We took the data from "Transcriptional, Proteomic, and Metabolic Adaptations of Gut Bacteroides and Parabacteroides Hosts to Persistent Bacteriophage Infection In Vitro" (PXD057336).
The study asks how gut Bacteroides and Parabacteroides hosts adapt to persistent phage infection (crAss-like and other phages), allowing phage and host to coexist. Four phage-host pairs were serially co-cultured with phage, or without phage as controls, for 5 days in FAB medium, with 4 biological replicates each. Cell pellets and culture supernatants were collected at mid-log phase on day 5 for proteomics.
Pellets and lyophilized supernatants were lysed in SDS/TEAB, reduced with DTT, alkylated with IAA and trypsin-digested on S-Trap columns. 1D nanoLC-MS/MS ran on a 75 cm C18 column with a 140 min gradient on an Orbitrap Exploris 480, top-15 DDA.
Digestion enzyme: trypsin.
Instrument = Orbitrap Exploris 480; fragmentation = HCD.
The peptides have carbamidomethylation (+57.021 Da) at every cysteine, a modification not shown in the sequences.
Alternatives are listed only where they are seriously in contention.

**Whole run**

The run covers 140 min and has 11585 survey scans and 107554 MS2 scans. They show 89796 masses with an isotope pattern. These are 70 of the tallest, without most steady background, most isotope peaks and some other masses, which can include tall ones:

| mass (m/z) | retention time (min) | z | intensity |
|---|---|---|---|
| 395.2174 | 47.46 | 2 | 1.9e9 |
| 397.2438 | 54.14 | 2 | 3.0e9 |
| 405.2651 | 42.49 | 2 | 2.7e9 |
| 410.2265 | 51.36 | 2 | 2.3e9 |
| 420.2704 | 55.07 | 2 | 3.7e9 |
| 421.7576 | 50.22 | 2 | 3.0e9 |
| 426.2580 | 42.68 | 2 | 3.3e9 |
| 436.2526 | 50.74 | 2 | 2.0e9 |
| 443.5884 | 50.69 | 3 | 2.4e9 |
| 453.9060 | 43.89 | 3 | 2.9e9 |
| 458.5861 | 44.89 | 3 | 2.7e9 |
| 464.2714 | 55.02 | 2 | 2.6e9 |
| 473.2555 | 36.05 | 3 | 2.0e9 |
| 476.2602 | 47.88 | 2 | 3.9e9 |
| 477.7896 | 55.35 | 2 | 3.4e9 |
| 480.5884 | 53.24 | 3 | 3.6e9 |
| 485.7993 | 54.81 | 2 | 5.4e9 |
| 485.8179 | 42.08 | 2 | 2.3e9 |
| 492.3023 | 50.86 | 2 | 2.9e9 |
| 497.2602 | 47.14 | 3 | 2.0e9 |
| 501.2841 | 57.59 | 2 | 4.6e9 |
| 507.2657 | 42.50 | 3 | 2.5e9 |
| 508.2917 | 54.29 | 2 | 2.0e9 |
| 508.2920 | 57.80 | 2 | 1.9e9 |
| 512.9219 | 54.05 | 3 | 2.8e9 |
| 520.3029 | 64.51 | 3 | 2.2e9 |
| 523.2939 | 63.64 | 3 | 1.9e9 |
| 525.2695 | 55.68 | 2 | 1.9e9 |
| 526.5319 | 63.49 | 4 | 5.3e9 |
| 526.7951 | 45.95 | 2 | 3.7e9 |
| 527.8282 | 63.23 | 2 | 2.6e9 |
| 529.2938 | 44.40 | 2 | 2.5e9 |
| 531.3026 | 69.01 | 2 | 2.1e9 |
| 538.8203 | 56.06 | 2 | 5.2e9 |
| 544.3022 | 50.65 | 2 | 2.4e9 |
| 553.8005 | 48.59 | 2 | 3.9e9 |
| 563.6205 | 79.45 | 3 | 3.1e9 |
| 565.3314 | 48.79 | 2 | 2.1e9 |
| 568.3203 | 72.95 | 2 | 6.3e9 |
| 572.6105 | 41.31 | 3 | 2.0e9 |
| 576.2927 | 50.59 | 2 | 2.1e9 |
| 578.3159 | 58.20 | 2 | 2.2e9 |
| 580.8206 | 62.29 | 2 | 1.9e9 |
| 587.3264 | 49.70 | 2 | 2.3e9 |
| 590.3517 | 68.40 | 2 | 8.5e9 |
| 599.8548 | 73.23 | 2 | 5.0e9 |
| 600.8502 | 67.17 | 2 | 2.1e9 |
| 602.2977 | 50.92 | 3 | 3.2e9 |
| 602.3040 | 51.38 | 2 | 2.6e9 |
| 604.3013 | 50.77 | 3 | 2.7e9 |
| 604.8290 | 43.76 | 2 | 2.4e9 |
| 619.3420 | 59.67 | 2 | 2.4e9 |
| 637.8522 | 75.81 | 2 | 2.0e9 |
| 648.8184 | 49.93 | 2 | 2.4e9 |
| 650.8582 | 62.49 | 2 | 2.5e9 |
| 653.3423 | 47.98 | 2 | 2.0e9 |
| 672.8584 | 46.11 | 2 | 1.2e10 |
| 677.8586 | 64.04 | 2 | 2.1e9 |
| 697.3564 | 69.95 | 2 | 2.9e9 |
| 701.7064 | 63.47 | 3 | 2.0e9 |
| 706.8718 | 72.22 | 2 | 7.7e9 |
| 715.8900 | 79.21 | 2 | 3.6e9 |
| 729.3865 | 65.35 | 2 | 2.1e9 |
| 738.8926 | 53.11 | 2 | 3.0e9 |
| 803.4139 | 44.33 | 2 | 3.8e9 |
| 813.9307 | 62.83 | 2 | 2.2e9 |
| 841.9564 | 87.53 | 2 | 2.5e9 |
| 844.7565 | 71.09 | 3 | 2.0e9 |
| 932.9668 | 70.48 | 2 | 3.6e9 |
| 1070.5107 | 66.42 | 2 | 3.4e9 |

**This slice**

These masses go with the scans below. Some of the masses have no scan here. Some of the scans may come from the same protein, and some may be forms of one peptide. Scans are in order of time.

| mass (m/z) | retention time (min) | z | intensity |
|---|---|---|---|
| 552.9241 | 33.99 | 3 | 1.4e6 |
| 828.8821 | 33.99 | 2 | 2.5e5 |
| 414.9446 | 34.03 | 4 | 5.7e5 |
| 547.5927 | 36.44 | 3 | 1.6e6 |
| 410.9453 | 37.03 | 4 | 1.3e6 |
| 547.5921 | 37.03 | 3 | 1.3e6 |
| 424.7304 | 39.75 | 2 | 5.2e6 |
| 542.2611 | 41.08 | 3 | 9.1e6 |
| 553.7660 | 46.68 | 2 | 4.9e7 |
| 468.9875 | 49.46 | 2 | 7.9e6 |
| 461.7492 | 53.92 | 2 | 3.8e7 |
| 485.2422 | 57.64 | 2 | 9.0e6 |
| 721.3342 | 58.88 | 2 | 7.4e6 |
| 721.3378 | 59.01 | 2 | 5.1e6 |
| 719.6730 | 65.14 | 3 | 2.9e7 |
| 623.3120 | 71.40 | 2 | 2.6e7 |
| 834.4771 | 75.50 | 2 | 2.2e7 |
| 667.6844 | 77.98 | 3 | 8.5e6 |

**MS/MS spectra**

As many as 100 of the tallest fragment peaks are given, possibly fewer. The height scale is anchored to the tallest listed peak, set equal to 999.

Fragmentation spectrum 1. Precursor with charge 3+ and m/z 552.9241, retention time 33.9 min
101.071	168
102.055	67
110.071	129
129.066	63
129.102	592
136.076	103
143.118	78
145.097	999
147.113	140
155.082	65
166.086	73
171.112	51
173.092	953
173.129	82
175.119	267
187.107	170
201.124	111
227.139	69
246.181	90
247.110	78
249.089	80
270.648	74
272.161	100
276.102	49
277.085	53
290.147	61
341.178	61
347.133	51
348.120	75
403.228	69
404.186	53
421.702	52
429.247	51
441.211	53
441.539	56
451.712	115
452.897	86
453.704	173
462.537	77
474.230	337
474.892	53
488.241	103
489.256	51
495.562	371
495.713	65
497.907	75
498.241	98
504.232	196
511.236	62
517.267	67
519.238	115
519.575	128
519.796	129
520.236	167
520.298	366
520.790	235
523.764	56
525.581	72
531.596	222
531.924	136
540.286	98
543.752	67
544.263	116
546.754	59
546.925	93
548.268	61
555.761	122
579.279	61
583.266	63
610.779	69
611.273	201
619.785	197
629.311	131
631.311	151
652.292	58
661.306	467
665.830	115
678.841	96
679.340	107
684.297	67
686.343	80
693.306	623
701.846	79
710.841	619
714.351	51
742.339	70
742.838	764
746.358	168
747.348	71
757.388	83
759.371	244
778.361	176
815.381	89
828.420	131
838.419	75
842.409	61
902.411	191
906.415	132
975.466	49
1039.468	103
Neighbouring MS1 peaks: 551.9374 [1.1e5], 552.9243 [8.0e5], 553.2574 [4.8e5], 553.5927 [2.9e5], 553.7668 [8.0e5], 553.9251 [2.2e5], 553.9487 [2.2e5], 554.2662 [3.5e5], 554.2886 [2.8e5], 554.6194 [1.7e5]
Assignment: TAVM[+15.9949]QAHSAGM[+15.9949]HLDR
Certainty: 99%
Fragment annotation:
m/z 145.097: a2
m/z 173.092: b2
m/z 742.838: y13++
m/z 693.306: y12++
m/z 710.841: y13-CH4SO++
m/z 661.306: y12-CH4SO++
m/z 495.562: y13+++
m/z 175.119: y1
m/z 611.273: y11-NH3++
m/z 619.785: y11++
m/z 902.411: y8
m/z 778.361: y14++
m/z 101.071: immonium Q
m/z 746.358: y14-CH4SO++
m/z 520.236: y9++
m/z 110.071: immonium H
m/z 519.575: y14+++ isotope
m/z 555.761: y10++
m/z 451.712: y8++
m/z 519.238: y14+++
m/z 488.241: y9-CH4SO++
m/z 1039.468: y9
m/z 272.161: b3
m/z 540.286: y4
m/z 546.925: p-H2O+++
m/z 815.381: y7
m/z 462.537: y12+++
m/z 838.419: y8-CH4SO
m/z 270.648: y4++
m/z 610.779: y11-H2O++
m/z 403.228: y3
m/z 684.297: y12-H2O++
m/z 155.082: b2-H2O
m/z 511.236: y9-H2O++
m/z 290.147: y2
m/z 546.754: y10-H2O++
m/z 421.702: b8++
m/z 276.102: internal-AGM[+15.9949]

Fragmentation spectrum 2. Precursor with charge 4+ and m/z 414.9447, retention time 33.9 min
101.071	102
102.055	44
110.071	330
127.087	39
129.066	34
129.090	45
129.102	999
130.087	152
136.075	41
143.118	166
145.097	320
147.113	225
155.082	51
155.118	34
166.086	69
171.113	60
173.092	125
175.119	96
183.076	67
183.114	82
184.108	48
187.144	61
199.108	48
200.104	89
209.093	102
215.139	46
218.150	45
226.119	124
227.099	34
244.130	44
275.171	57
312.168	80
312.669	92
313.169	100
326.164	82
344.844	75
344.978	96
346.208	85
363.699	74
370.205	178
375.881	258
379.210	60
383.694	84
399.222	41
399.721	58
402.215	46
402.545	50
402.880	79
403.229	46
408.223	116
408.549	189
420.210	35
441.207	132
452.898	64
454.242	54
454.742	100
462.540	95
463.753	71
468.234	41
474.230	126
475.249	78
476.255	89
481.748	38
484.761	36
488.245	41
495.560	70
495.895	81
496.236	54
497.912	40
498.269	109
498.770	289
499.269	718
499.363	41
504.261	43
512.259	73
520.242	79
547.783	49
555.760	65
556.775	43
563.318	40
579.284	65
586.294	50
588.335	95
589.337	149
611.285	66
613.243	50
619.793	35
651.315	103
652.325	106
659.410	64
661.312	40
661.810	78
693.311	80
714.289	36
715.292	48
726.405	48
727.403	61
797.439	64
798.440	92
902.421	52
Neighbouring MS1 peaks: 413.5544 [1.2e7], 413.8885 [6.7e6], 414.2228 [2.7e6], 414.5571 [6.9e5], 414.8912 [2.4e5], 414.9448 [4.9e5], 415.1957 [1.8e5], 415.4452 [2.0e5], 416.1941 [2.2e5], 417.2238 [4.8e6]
Same neutral mass as scan 1, at another charge and at about the same time. The peaks in common include that scan's y3, y8, y9++, y10++, y11++, y12++, y12+++ and y13+++.
Assignment: TAVM[+15.9949]QAHSAGM[+15.9949]HLDR
Certainty: 99%
Fragment annotation:
m/z 110.071: immonium H
m/z 145.097: a2
m/z 173.092: b2
m/z 101.071: immonium Q
m/z 175.119: y1
m/z 462.540: y12+++
m/z 495.895: y13+++ isotope
m/z 693.311: y12++
m/z 520.242: y9++
m/z 495.560: y13+++
m/z 611.285: y11-NH3++
m/z 555.760: y10++
m/z 902.421: y8
m/z 155.082: b2-H2O
m/z 403.229: y3
m/z 488.245: y9-CH4SO++
m/z 661.312: y12-CH4SO++
m/z 619.793: y11++
Probable co-eluting peptide: DKAQAHIEAGAK, charge 3, m/z 413.55; its peaks: y1 147.113, y2 218.150, b2 244.130, y3 275.171, y4 346.208, y5 475.249, y6 588.335

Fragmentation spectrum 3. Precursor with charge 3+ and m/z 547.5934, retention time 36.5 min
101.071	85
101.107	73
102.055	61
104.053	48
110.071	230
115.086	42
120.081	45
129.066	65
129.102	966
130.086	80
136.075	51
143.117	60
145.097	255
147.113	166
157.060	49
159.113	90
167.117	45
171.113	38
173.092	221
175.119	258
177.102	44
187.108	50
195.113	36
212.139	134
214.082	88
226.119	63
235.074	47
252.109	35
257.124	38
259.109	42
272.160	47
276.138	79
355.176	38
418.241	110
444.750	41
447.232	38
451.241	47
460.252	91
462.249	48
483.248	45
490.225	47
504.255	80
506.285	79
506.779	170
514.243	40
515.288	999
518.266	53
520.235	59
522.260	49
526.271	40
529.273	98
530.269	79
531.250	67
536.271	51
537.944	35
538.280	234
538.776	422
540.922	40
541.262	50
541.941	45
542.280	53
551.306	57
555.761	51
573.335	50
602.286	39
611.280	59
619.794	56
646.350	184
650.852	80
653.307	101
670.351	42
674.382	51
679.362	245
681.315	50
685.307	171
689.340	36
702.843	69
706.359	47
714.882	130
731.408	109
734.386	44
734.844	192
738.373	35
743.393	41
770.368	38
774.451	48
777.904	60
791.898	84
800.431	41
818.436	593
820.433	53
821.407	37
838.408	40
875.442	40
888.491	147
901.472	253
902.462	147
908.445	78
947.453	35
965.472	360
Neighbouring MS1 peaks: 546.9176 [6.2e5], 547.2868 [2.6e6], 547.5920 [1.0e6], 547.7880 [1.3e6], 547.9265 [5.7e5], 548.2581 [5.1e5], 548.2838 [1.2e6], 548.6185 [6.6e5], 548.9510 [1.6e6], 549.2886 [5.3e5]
Relative to scan 2, the neutral mass is about 15.99 Da lighter. Recurring here: scan 2's b2, y1, y9++, y10++ and y11++. Shifted by that mass, divided by the ion's charge: that scan's y12++ to 685.307.
Assignment: TAVMQAHSAGM[+15.9949]HLDR
Certainty: 99%
Fragment annotation:
m/z 175.119: y1
m/z 145.097: a2
m/z 110.071: immonium H
m/z 173.092: b2
m/z 734.844: y13++
m/z 685.307: y12++
m/z 653.307: y12-CH4SO++
m/z 101.071: immonium Q
m/z 702.843: y13-CH4SO++
m/z 531.250: b5
m/z 611.280: y11-NH3++
m/z 520.235: y9++
m/z 619.794: y11++
m/z 555.761: y10++
m/z 104.053: immonium M
m/z 272.160: b3
m/z 514.243: b5-NH3
m/z 602.286: b6
m/z 770.368: y14++
Probable co-eluting peptide: KM[+15.9949]SGTIGVER, charge 2, m/z 547.28; its peaks: b2 276.138, y4 460.252, y5 573.335, y6 674.382, y7 731.408, y8 818.436, y9 965.472

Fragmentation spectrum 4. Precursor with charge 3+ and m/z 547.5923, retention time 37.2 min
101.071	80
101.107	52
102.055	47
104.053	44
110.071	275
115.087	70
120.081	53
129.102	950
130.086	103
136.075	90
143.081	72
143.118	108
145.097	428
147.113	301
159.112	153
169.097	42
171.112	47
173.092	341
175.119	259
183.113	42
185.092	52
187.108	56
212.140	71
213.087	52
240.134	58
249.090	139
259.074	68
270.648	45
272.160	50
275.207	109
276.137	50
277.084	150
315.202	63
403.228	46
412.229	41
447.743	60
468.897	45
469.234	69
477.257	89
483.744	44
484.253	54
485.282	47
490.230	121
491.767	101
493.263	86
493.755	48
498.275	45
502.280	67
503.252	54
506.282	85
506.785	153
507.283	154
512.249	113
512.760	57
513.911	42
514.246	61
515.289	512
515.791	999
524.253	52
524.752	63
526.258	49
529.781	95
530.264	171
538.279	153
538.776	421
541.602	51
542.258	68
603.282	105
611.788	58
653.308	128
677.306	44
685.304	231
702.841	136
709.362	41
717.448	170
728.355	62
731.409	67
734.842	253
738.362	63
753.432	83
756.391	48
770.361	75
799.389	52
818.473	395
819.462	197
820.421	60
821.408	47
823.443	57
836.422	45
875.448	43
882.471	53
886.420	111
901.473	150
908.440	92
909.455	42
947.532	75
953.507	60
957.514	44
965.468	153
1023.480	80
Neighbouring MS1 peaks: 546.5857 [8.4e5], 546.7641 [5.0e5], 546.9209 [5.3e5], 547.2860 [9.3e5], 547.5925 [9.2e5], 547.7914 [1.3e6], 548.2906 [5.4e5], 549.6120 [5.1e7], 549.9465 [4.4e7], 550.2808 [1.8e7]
The same precursor as scan 3. A modification may sit on another residue here, which would move the fragments between the two sites. The peaks in common include scan 3's b2, b3, y1, y12++, y13++ and y14++.
Assignment: TAVM[+15.9949]QAHSAGMHLDR
Certainty: 99%
Fragment annotation:
m/z 145.097: a2
m/z 173.092: b2
m/z 110.071: immonium H
m/z 175.119: y1
m/z 734.842: y13++
m/z 685.304: y12++
m/z 702.841: y13-CH4SO++
m/z 653.308: y12-CH4SO++
m/z 490.230: y13+++
m/z 886.420: y8
m/z 603.282: y11-NH3++
m/z 101.071: immonium Q
m/z 1023.480: y9
m/z 770.361: y14++
m/z 738.362: y14-CH4SO++
m/z 728.355: y6
m/z 514.246: y14+++ isotope
m/z 611.788: y11++
m/z 799.389: y7
m/z 272.160: b3
m/z 526.258: p-CH4SO+++
m/z 403.228: y3
m/z 270.648: y4++
m/z 104.053: immonium M
m/z 513.911: y14+++

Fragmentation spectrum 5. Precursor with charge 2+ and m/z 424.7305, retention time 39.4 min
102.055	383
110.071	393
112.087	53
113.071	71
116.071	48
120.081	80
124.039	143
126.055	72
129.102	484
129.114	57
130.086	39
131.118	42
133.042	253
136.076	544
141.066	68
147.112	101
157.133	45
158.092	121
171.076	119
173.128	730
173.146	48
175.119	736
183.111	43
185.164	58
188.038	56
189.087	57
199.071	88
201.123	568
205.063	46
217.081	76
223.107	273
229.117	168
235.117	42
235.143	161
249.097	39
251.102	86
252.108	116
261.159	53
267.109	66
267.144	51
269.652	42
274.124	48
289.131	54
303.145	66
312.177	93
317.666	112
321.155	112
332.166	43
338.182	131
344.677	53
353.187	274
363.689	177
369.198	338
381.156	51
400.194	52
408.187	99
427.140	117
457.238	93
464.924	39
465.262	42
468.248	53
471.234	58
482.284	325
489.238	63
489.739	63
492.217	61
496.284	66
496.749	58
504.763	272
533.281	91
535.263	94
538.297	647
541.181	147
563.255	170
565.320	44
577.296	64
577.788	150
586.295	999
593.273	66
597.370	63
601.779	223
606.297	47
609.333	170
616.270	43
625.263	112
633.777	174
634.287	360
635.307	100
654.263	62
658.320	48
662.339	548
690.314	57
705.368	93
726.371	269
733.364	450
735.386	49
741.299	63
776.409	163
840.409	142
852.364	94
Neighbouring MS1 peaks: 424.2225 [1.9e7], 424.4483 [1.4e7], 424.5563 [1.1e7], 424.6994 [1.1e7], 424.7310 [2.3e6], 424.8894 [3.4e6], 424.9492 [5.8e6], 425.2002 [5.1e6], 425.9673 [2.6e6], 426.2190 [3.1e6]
Assignment: no reliable match

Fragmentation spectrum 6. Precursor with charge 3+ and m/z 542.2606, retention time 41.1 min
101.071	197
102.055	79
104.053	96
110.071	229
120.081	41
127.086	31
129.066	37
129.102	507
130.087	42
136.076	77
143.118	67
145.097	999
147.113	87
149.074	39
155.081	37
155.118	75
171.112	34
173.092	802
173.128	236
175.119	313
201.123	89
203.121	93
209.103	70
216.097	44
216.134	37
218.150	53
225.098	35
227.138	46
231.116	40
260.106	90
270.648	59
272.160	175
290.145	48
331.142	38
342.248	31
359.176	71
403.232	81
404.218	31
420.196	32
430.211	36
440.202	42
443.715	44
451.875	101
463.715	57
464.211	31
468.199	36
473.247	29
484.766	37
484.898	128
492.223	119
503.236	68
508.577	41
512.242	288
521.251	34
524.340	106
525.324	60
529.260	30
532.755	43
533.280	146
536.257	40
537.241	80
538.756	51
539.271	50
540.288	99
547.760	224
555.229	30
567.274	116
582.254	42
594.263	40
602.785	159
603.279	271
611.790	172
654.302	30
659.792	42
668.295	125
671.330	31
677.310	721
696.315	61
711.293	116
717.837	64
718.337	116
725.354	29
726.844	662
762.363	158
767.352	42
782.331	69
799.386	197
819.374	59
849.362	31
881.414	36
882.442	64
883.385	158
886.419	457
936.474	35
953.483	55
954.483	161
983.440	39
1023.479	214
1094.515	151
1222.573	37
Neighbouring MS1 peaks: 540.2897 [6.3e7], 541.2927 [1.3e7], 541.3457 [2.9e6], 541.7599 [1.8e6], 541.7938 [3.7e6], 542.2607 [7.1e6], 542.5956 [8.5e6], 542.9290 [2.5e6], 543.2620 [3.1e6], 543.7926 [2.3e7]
Relative to scan 4, this peptide measures about 16.00 Da lighter. Recurring here: scan 4's b3, y1, y3, y4++, y7, y8, y9 and y11++. Shifted by that mass, divided by the ion's charge: that scan's y12++ to 677.310, y13++ to 726.844, y13+++ to 484.898, y14++ to 762.363, y14+++ to 508.577.
Assignment: TAVMQAHSAGMHLDR
Certainty: 99%
Fragment annotation:
m/z 145.097: a2
m/z 173.092: b2
m/z 677.310: y12++
m/z 726.844: y13++
m/z 886.419: y8
m/z 175.119: y1
m/z 512.242: y9++
m/z 603.279: y11-NH3++
m/z 110.071: immonium H
m/z 547.760: y10++
m/z 1023.479: y9
m/z 799.386: y7
m/z 101.071: immonium Q
m/z 272.160: b3
m/z 611.790: y11++
m/z 602.785: y11-H2O++
m/z 762.363: y14++
m/z 1094.515: y10
m/z 484.898: y13+++
m/z 718.337: y13-NH3++
m/z 451.875: y12+++
m/z 540.288: y4
m/z 104.053: immonium M
m/z 203.121: internal-VM-CO
m/z 260.106: internal-MQ
m/z 403.232: y3
m/z 359.176: internal-VMQ
m/z 209.103: internal-AH
m/z 503.236: y9-H2O++
m/z 143.118: internal-AV-CO
m/z 717.837: y13-H2O++
m/z 270.648: y4++
m/z 538.756: y10-H2O++
m/z 290.145: y2
m/z 216.097: internal-SAG
m/z 443.715: y8++
m/z 508.577: y14+++
m/z 231.116: internal-VM
m/z 536.257: p-H2O+++
m/z 331.142: internal-MQA
m/z 155.081: b2-H2O
m/z 1222.573: y11
m/z 129.066: internal-AG
m/z 468.199: internal-MQAH
m/z 430.211: internal-AVMQ
m/z 225.098: internal-HS
m/z 171.112: internal-AV
m/z 671.330: y5
m/z 654.302: y5-NH3
Probable co-eluting peptide: DKGDLSENAEYDAAK, charge 3, m/z 542.58; its peaks: y1 147.113, y2 218.150, b5 529.260, y5 567.274, y6 696.315, y7 767.352

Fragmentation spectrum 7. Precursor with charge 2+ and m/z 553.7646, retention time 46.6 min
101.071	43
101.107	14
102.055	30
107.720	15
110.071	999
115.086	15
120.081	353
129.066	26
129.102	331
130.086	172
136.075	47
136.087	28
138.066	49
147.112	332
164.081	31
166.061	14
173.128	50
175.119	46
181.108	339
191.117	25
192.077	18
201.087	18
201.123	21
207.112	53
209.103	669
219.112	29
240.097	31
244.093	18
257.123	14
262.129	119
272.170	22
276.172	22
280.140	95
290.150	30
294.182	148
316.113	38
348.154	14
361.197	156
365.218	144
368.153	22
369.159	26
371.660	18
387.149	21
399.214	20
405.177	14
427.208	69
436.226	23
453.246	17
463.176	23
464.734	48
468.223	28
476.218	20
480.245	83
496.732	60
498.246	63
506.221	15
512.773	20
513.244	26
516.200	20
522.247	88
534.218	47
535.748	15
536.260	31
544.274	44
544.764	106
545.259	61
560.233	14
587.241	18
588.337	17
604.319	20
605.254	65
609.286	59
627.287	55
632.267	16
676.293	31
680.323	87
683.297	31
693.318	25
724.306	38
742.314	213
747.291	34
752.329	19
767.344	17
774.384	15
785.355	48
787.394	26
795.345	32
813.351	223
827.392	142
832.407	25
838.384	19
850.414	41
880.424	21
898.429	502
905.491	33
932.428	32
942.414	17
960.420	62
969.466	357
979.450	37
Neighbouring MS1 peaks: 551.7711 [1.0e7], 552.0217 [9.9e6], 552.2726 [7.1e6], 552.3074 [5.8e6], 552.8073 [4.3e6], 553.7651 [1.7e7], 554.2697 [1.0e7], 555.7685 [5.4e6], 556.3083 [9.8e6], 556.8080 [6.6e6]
Assignment: HAAFAEDAFK
Certainty: 99%
Fragment annotation:
m/z 110.071: immonium H
m/z 209.103: b2
m/z 898.429: y8
m/z 969.466: y9
m/z 120.081: immonium F
m/z 181.108: a2
m/z 147.112: y1
m/z 129.102: y1-H2O
m/z 813.351: b8
m/z 742.314: b7
m/z 130.086: y1-NH3
m/z 294.182: y2
m/z 365.218: y3
m/z 827.392: y7
m/z 262.129: b3-H2O
m/z 544.764: p-H2O++
m/z 280.140: b3
m/z 680.323: y6
m/z 480.245: y4
m/z 427.208: b4
m/z 498.246: b5
m/z 960.420: b9
m/z 609.286: y5
m/z 627.287: b6
m/z 785.355: a8
m/z 724.306: b7-H2O
m/z 316.113: internal-AED
m/z 932.428: a9
m/z 795.345: b8-H2O
m/z 290.150: internal-AAF
m/z 102.055: immonium E
m/z 219.112: internal-AF
m/z 191.117: internal-AF-CO
m/z 276.172: y2-H2O
m/z 880.424: y8-H2O
m/z 387.149: internal-AEDA
m/z 399.214: a4
m/z 371.660: b7++
m/z 201.087: internal-AE
m/z 942.414: b9-H2O
m/z 101.107: immonium K
m/z 348.154: internal-FAE

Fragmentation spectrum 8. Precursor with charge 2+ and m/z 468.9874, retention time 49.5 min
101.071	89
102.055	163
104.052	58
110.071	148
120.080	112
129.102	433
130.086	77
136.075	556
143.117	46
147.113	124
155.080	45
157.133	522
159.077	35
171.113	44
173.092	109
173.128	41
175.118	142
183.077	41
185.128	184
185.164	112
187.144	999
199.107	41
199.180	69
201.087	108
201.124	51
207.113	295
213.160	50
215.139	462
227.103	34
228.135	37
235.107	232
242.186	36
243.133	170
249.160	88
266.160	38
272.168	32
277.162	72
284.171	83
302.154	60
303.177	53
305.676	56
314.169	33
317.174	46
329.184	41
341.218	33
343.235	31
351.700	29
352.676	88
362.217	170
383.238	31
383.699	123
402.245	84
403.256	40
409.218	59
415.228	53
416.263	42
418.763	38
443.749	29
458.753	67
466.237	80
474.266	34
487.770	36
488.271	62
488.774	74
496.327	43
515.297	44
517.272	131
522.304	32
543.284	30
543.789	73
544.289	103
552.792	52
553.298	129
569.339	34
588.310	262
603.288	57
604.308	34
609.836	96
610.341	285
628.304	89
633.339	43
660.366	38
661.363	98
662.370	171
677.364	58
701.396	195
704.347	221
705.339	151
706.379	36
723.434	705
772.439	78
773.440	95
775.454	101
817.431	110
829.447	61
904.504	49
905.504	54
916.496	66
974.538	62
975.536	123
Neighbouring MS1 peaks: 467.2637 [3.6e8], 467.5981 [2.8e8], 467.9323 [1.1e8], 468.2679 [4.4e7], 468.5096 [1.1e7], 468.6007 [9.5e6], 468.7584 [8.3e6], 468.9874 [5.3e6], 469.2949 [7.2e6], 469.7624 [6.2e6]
Assignment: no reliable match
A peptide near this m/z would explain some peaks: LKTPENGTIVITHYQR, charge 4, m/z 468.26; its peaks: y1 175.118, b2 242.186, y2 303.177, b3 343.235, y3 466.237, y5 704.347, y6 817.431, y7 916.496

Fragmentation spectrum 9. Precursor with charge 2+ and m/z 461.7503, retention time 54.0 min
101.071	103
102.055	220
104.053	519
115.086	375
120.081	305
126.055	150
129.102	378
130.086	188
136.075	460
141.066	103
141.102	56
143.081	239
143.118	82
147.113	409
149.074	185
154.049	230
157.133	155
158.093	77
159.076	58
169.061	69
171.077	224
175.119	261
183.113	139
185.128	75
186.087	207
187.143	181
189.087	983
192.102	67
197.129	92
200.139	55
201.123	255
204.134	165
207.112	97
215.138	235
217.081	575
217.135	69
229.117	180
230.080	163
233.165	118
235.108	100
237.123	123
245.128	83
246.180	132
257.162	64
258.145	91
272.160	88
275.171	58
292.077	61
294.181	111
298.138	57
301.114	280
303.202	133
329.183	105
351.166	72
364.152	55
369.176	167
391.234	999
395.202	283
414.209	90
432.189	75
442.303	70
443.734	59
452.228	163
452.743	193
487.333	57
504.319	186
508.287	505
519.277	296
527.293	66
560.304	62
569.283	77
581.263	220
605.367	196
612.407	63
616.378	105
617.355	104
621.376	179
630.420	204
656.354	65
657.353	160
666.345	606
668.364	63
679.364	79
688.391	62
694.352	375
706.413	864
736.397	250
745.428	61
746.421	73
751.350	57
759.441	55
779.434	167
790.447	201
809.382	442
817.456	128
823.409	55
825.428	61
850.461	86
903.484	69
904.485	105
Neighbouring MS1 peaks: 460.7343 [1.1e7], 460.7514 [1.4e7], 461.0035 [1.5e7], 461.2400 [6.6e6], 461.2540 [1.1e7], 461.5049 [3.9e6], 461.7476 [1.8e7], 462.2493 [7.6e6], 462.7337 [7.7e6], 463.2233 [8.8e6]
Assignment: SETTLPFK
Certainty: 90%
Fragment annotation:
m/z 391.234: y3
m/z 189.087: a2
m/z 706.413: y6
m/z 217.081: b2
m/z 147.113: y1
m/z 129.102: y1-H2O
m/z 120.081: immonium F
m/z 102.055: immonium E
m/z 605.367: y5
m/z 452.743: p-H2O++
m/z 130.086: y1-NH3
m/z 504.319: y4
m/z 294.181: y2
Probable co-eluting peptide: AADRIPAEISAEEIAKR, charge 4, m/z 460.75; its peaks: b2 143.081, y1 175.119, b4 414.209, y4 487.333, b5 527.293, y5 616.378, y8 903.484

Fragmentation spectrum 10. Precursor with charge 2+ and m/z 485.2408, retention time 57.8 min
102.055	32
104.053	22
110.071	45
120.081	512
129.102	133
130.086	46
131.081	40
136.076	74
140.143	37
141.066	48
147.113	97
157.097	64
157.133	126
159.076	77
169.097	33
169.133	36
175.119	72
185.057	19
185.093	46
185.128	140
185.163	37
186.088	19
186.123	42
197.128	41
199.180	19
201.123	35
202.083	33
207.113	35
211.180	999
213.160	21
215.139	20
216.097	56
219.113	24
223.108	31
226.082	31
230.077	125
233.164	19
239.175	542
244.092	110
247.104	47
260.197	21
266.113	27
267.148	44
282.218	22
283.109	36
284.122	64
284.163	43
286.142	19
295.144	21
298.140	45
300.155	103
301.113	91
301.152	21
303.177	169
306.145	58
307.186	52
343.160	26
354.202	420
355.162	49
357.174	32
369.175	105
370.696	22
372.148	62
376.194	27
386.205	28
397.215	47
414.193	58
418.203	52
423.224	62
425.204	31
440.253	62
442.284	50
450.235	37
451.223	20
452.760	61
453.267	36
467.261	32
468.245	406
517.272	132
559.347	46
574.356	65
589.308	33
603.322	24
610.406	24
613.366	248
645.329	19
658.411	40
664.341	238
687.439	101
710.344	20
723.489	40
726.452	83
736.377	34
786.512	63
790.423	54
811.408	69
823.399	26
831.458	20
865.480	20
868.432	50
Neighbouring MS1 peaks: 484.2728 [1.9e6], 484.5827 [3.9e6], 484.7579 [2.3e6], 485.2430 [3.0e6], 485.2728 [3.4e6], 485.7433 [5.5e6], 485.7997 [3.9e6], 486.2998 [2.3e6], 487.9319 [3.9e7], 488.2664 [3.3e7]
Assignment: TGFFVDQR
Certainty: 99%
Fragment annotation:
m/z 120.081: immonium F
m/z 664.341: y5
m/z 303.177: y2
m/z 517.272: y4
m/z 159.076: b2
m/z 175.119: y1
m/z 811.408: y6
m/z 306.145: b3
m/z 418.203: y3
m/z 868.432: y7
m/z 141.066: b2-H2O
m/z 131.081: a2

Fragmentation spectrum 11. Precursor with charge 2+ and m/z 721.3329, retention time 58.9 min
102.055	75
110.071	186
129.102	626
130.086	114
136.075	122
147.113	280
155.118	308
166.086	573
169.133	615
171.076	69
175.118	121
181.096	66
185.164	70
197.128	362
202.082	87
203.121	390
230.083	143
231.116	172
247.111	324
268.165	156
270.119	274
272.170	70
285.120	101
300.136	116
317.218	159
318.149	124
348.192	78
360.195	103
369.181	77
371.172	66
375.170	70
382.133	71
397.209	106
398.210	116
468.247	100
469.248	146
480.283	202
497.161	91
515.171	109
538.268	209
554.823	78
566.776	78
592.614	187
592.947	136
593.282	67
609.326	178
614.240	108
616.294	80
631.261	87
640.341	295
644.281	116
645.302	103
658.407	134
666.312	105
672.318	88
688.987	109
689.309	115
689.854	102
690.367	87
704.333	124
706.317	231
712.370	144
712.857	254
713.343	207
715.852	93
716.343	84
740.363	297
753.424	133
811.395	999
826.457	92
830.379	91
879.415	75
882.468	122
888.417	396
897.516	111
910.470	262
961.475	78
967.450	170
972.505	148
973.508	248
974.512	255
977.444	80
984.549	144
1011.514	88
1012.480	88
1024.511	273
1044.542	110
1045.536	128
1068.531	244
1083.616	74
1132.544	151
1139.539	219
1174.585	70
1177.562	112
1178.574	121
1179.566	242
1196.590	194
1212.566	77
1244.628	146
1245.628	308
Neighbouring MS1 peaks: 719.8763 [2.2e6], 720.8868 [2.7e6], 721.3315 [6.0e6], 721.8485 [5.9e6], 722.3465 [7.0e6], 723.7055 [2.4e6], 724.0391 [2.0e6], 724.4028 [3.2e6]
Assignment: GGSTDNVAMEYGLK
Certainty: 99%
Fragment annotation:
m/z 811.395: y7
m/z 129.102: y1-H2O
m/z 740.363: y6
m/z 147.113: y1
m/z 1024.511: y9
m/z 910.470: y8
m/z 1139.539: y10
m/z 480.283: y4
m/z 609.326: y5
m/z 317.218: y3
m/z 136.075: immonium Y
m/z 130.086: y1-NH3
m/z 515.171: b6-NH3
m/z 614.240: b7-NH3
m/z 285.120: b4-H2O
m/z 631.261: b7
m/z 202.082: b3
m/z 102.055: immonium E
Probable co-eluting peptide: VM[+15.9949]QGEEIGTLVHN, charge 2, m/z 721.85; its peaks: b2 247.111, y2 270.119, b3 375.170, y6 640.341, y7 753.424, y8 882.468, y9 1011.514, y10 1068.531, y11 1196.590

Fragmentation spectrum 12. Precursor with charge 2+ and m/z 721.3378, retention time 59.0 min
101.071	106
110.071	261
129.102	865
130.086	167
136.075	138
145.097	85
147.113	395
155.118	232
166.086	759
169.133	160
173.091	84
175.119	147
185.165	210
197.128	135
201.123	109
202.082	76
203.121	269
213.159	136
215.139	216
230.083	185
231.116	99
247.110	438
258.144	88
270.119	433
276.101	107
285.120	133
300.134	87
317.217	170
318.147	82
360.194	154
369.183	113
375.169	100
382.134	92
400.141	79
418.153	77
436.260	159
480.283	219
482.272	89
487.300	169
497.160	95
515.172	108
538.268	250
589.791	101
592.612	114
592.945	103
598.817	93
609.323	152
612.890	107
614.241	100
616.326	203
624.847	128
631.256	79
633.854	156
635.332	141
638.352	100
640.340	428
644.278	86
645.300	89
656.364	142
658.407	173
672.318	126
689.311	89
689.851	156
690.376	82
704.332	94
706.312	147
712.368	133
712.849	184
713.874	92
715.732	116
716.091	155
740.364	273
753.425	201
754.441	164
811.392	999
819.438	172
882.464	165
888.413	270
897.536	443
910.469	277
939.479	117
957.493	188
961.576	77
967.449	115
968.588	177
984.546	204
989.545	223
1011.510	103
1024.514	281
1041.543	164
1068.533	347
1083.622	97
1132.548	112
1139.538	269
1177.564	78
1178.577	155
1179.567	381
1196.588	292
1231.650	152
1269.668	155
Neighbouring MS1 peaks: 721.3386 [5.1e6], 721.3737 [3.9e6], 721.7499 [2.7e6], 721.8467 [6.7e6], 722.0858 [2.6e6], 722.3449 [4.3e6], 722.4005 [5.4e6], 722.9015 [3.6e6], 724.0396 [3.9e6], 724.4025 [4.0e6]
Same precursor as scan 11 and at about the same time. The peaks in common include that scan's y3, y4, y5, y6, y7, y8, y9 and y10.
Assignment: GGSTDNVAMEYGLK
Certainty: 99%
Fragment annotation:
m/z 811.392: y7
m/z 129.102: y1-H2O
m/z 147.113: y1
m/z 1024.514: y9
m/z 910.469: y8
m/z 740.364: y6
m/z 1139.538: y10
m/z 480.283: y4
m/z 317.217: y3
m/z 130.086: y1-NH3
m/z 609.323: y5
m/z 136.075: immonium Y
m/z 285.120: b4-H2O
m/z 515.172: b6-NH3
m/z 614.241: b7-NH3
m/z 400.141: b5-H2O
m/z 418.153: b5
m/z 202.082: b3
Probable co-eluting peptide: VM[+15.9949]QGEEIGTLVHN, charge 2, m/z 721.85; its peaks: b2 247.110, y2 270.119, b3 375.169, y4 482.272, y6 640.340, y7 753.425, y8 882.464, y9 1011.510, y10 1068.533, y11 1196.588

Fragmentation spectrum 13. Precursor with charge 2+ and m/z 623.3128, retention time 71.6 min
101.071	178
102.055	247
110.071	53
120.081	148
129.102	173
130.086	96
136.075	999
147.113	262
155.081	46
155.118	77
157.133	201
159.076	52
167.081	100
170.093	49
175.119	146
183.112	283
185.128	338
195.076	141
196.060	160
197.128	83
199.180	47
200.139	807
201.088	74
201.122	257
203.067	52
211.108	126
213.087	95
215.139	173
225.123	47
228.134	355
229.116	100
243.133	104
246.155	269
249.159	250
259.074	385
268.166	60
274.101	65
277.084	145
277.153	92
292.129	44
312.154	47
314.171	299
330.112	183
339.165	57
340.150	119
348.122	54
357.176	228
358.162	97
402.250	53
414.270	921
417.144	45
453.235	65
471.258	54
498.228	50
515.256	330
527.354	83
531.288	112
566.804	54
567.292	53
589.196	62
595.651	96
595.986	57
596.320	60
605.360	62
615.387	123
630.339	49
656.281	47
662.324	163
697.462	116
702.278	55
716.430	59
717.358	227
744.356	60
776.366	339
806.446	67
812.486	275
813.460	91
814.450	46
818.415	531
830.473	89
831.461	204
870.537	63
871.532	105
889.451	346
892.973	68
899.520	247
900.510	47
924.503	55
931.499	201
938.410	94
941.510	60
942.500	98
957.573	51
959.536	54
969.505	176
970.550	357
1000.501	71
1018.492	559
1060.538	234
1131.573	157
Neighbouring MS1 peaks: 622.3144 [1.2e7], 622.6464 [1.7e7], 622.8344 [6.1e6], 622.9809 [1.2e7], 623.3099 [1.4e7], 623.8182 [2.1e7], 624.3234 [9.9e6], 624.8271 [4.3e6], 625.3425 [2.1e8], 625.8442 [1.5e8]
Assignment: NIELNFPGDAR
Certainty: 99%
Fragment annotation:
m/z 200.139: a2
m/z 1018.492: y9
m/z 228.134: b2
m/z 889.451: y8
m/z 776.366: y7
m/z 515.256: y5
m/z 246.155: y2
m/z 102.055: immonium E
m/z 357.176: b3
m/z 662.324: y6
m/z 1131.573: y10
m/z 120.081: immonium F
m/z 175.119: y1
m/z 211.108: b2-NH3
m/z 340.150: b3-NH3
m/z 453.235: b4-NH3
m/z 339.165: b3-H2O
m/z 498.228: y5-NH3
Probable co-eluting peptide: IAEITWEQVR, charge 2, m/z 622.83; its peaks: b2 185.128, b3 314.171, y4 531.288, y6 818.415, y7 931.499, y8 1060.538

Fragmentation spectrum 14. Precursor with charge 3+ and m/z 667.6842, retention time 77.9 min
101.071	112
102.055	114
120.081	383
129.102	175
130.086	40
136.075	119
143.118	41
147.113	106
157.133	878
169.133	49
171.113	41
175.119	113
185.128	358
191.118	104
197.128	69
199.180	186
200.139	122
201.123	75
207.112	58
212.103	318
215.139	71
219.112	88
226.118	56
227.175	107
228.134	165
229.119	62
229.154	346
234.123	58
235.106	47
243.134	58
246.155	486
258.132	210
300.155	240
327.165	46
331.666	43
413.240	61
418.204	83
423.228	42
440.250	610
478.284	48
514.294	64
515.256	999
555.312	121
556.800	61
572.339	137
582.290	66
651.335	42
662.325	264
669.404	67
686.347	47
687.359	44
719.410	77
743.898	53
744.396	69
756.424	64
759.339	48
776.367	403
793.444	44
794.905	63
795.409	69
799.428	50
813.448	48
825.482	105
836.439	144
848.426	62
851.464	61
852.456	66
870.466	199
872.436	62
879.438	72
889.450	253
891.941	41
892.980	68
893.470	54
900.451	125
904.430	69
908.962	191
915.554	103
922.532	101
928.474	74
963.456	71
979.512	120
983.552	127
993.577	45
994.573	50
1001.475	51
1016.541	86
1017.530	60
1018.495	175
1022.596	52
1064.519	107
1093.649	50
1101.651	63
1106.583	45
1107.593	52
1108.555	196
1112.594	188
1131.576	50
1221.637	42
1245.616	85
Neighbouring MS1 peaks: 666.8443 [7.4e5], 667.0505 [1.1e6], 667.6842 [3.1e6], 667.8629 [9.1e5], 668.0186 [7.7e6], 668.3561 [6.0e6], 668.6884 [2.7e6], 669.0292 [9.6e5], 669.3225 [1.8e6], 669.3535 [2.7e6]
Against scan 13, the neutral mass is about 755.42 Da heavier. Shared peaks include scan 13's y1, y2, y5, y6, y7, y8, y9 and y10. Shifted by that mass: that scan's b2 to 983.552 (b9 here), b3 to 1112.594 (b10 here).
Assignment: AIDLTNKNIELNFPGDAR
Certainty: 99%
Fragment annotation:
m/z 515.256: y5
m/z 157.133: a2
m/z 246.155: y2
m/z 776.367: y7
m/z 120.081: immonium F
m/z 185.128: b2
m/z 662.325: y6
m/z 889.450: y8
m/z 300.155: b3
m/z 258.132: y5++
m/z 870.466: b8
m/z 908.962: y16++
m/z 1112.594: b10
m/z 1018.495: y9
m/z 228.134: internal-NI
m/z 983.552: b9
m/z 900.451: y16-NH3++
m/z 200.139: internal-NI-CO
m/z 102.055: immonium E
m/z 175.119: y1
m/z 1245.616: y11
m/z 418.204: y4
m/z 201.123: internal-ID-CO
m/z 215.139: internal-LT
m/z 744.396: b13++ isotope
m/z 795.409: y14++ isotope
m/z 197.128: internal-LT-H2O
m/z 852.456: b8-H2O
m/z 756.424: b7
m/z 794.905: y14++
m/z 229.119: internal-ID
m/z 413.240: b4
m/z 556.800: b10++
m/z 243.134: internal-IE
m/z 743.898: b13++
m/z 1001.475: y9-NH3
m/z 1131.576: y10
m/z 759.339: y7-NH3
m/z 687.359: y12++
m/z 331.666: y6++
Probable co-eluting peptide: KIADAGIVGLGGACFPTQVK, charge 3, m/z 668.03; its peaks: y1 147.113, y5 572.339, y6 719.410, b9 825.482, y7 879.438, y10 1064.519

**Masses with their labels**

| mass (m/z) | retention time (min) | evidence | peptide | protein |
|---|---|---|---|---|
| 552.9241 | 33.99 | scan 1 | TAVM[+15.9949]QAHSAGM[+15.9949]HLDR | Class I SAM-dependent rRNA methyltransferase (A0AB37MG12) |
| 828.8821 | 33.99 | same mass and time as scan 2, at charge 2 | TAVM[+15.9949]QAHSAGM[+15.9949]HLDR | Class I SAM-dependent rRNA methyltransferase (A0AB37MG12) |
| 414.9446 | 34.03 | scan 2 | TAVM[+15.9949]QAHSAGM[+15.9949]HLDR | Class I SAM-dependent rRNA methyltransferase (A0AB37MG12) |
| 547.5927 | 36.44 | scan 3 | TAVMQAHSAGM[+15.9949]HLDR | Class I SAM-dependent rRNA methyltransferase (A0AB37MG12) |
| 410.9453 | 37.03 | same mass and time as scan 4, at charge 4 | TAVM[+15.9949]QAHSAGMHLDR | Class I SAM-dependent rRNA methyltransferase (A0AB37MG12) |
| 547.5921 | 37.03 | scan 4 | TAVM[+15.9949]QAHSAGMHLDR | Class I SAM-dependent rRNA methyltransferase (A0AB37MG12) |
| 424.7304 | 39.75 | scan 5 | no label | - |
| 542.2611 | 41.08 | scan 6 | TAVMQAHSAGMHLDR | Class I SAM-dependent rRNA methyltransferase (A0AB37MG12) |
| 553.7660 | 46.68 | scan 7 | HAAFAEDAFK | Class I SAM-dependent rRNA methyltransferase (A0AB37MG12) |
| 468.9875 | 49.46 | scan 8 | no label | - |
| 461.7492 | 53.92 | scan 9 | SETTLPFK | Class I SAM-dependent rRNA methyltransferase (A0AB37MG12) |
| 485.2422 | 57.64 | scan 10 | TGFFVDQR | Class I SAM-dependent rRNA methyltransferase (A0AB37MG12) |
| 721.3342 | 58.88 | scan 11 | GGSTDNVAMEYGLK | Class I SAM-dependent rRNA methyltransferase (A0AB37MG12) |
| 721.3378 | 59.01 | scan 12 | GGSTDNVAMEYGLK | Class I SAM-dependent rRNA methyltransferase (A0AB37MG12) |
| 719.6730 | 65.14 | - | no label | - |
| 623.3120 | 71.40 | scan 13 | NIELNFPGDAR | Class I SAM-dependent rRNA methyltransferase (A0AB37MG12) |
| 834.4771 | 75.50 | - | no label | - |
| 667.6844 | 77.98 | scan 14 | AIDLTNKNIELNFPGDAR | Class I SAM-dependent rRNA methyltransferase (A0AB37MG12) |

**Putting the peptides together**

- Scans 1, 2, 3, 4, 6, 7, 9, 10, 11, 12, 13 and 14: 7 peptides of Class I SAM-dependent rRNA methyltransferase (DWZ32_06585, A0AB37MG12, Bacteroides intestinalis). These scans cover residues 123-137, 159-166, 178-191, 202-209 and 255-282 of its 393 residues.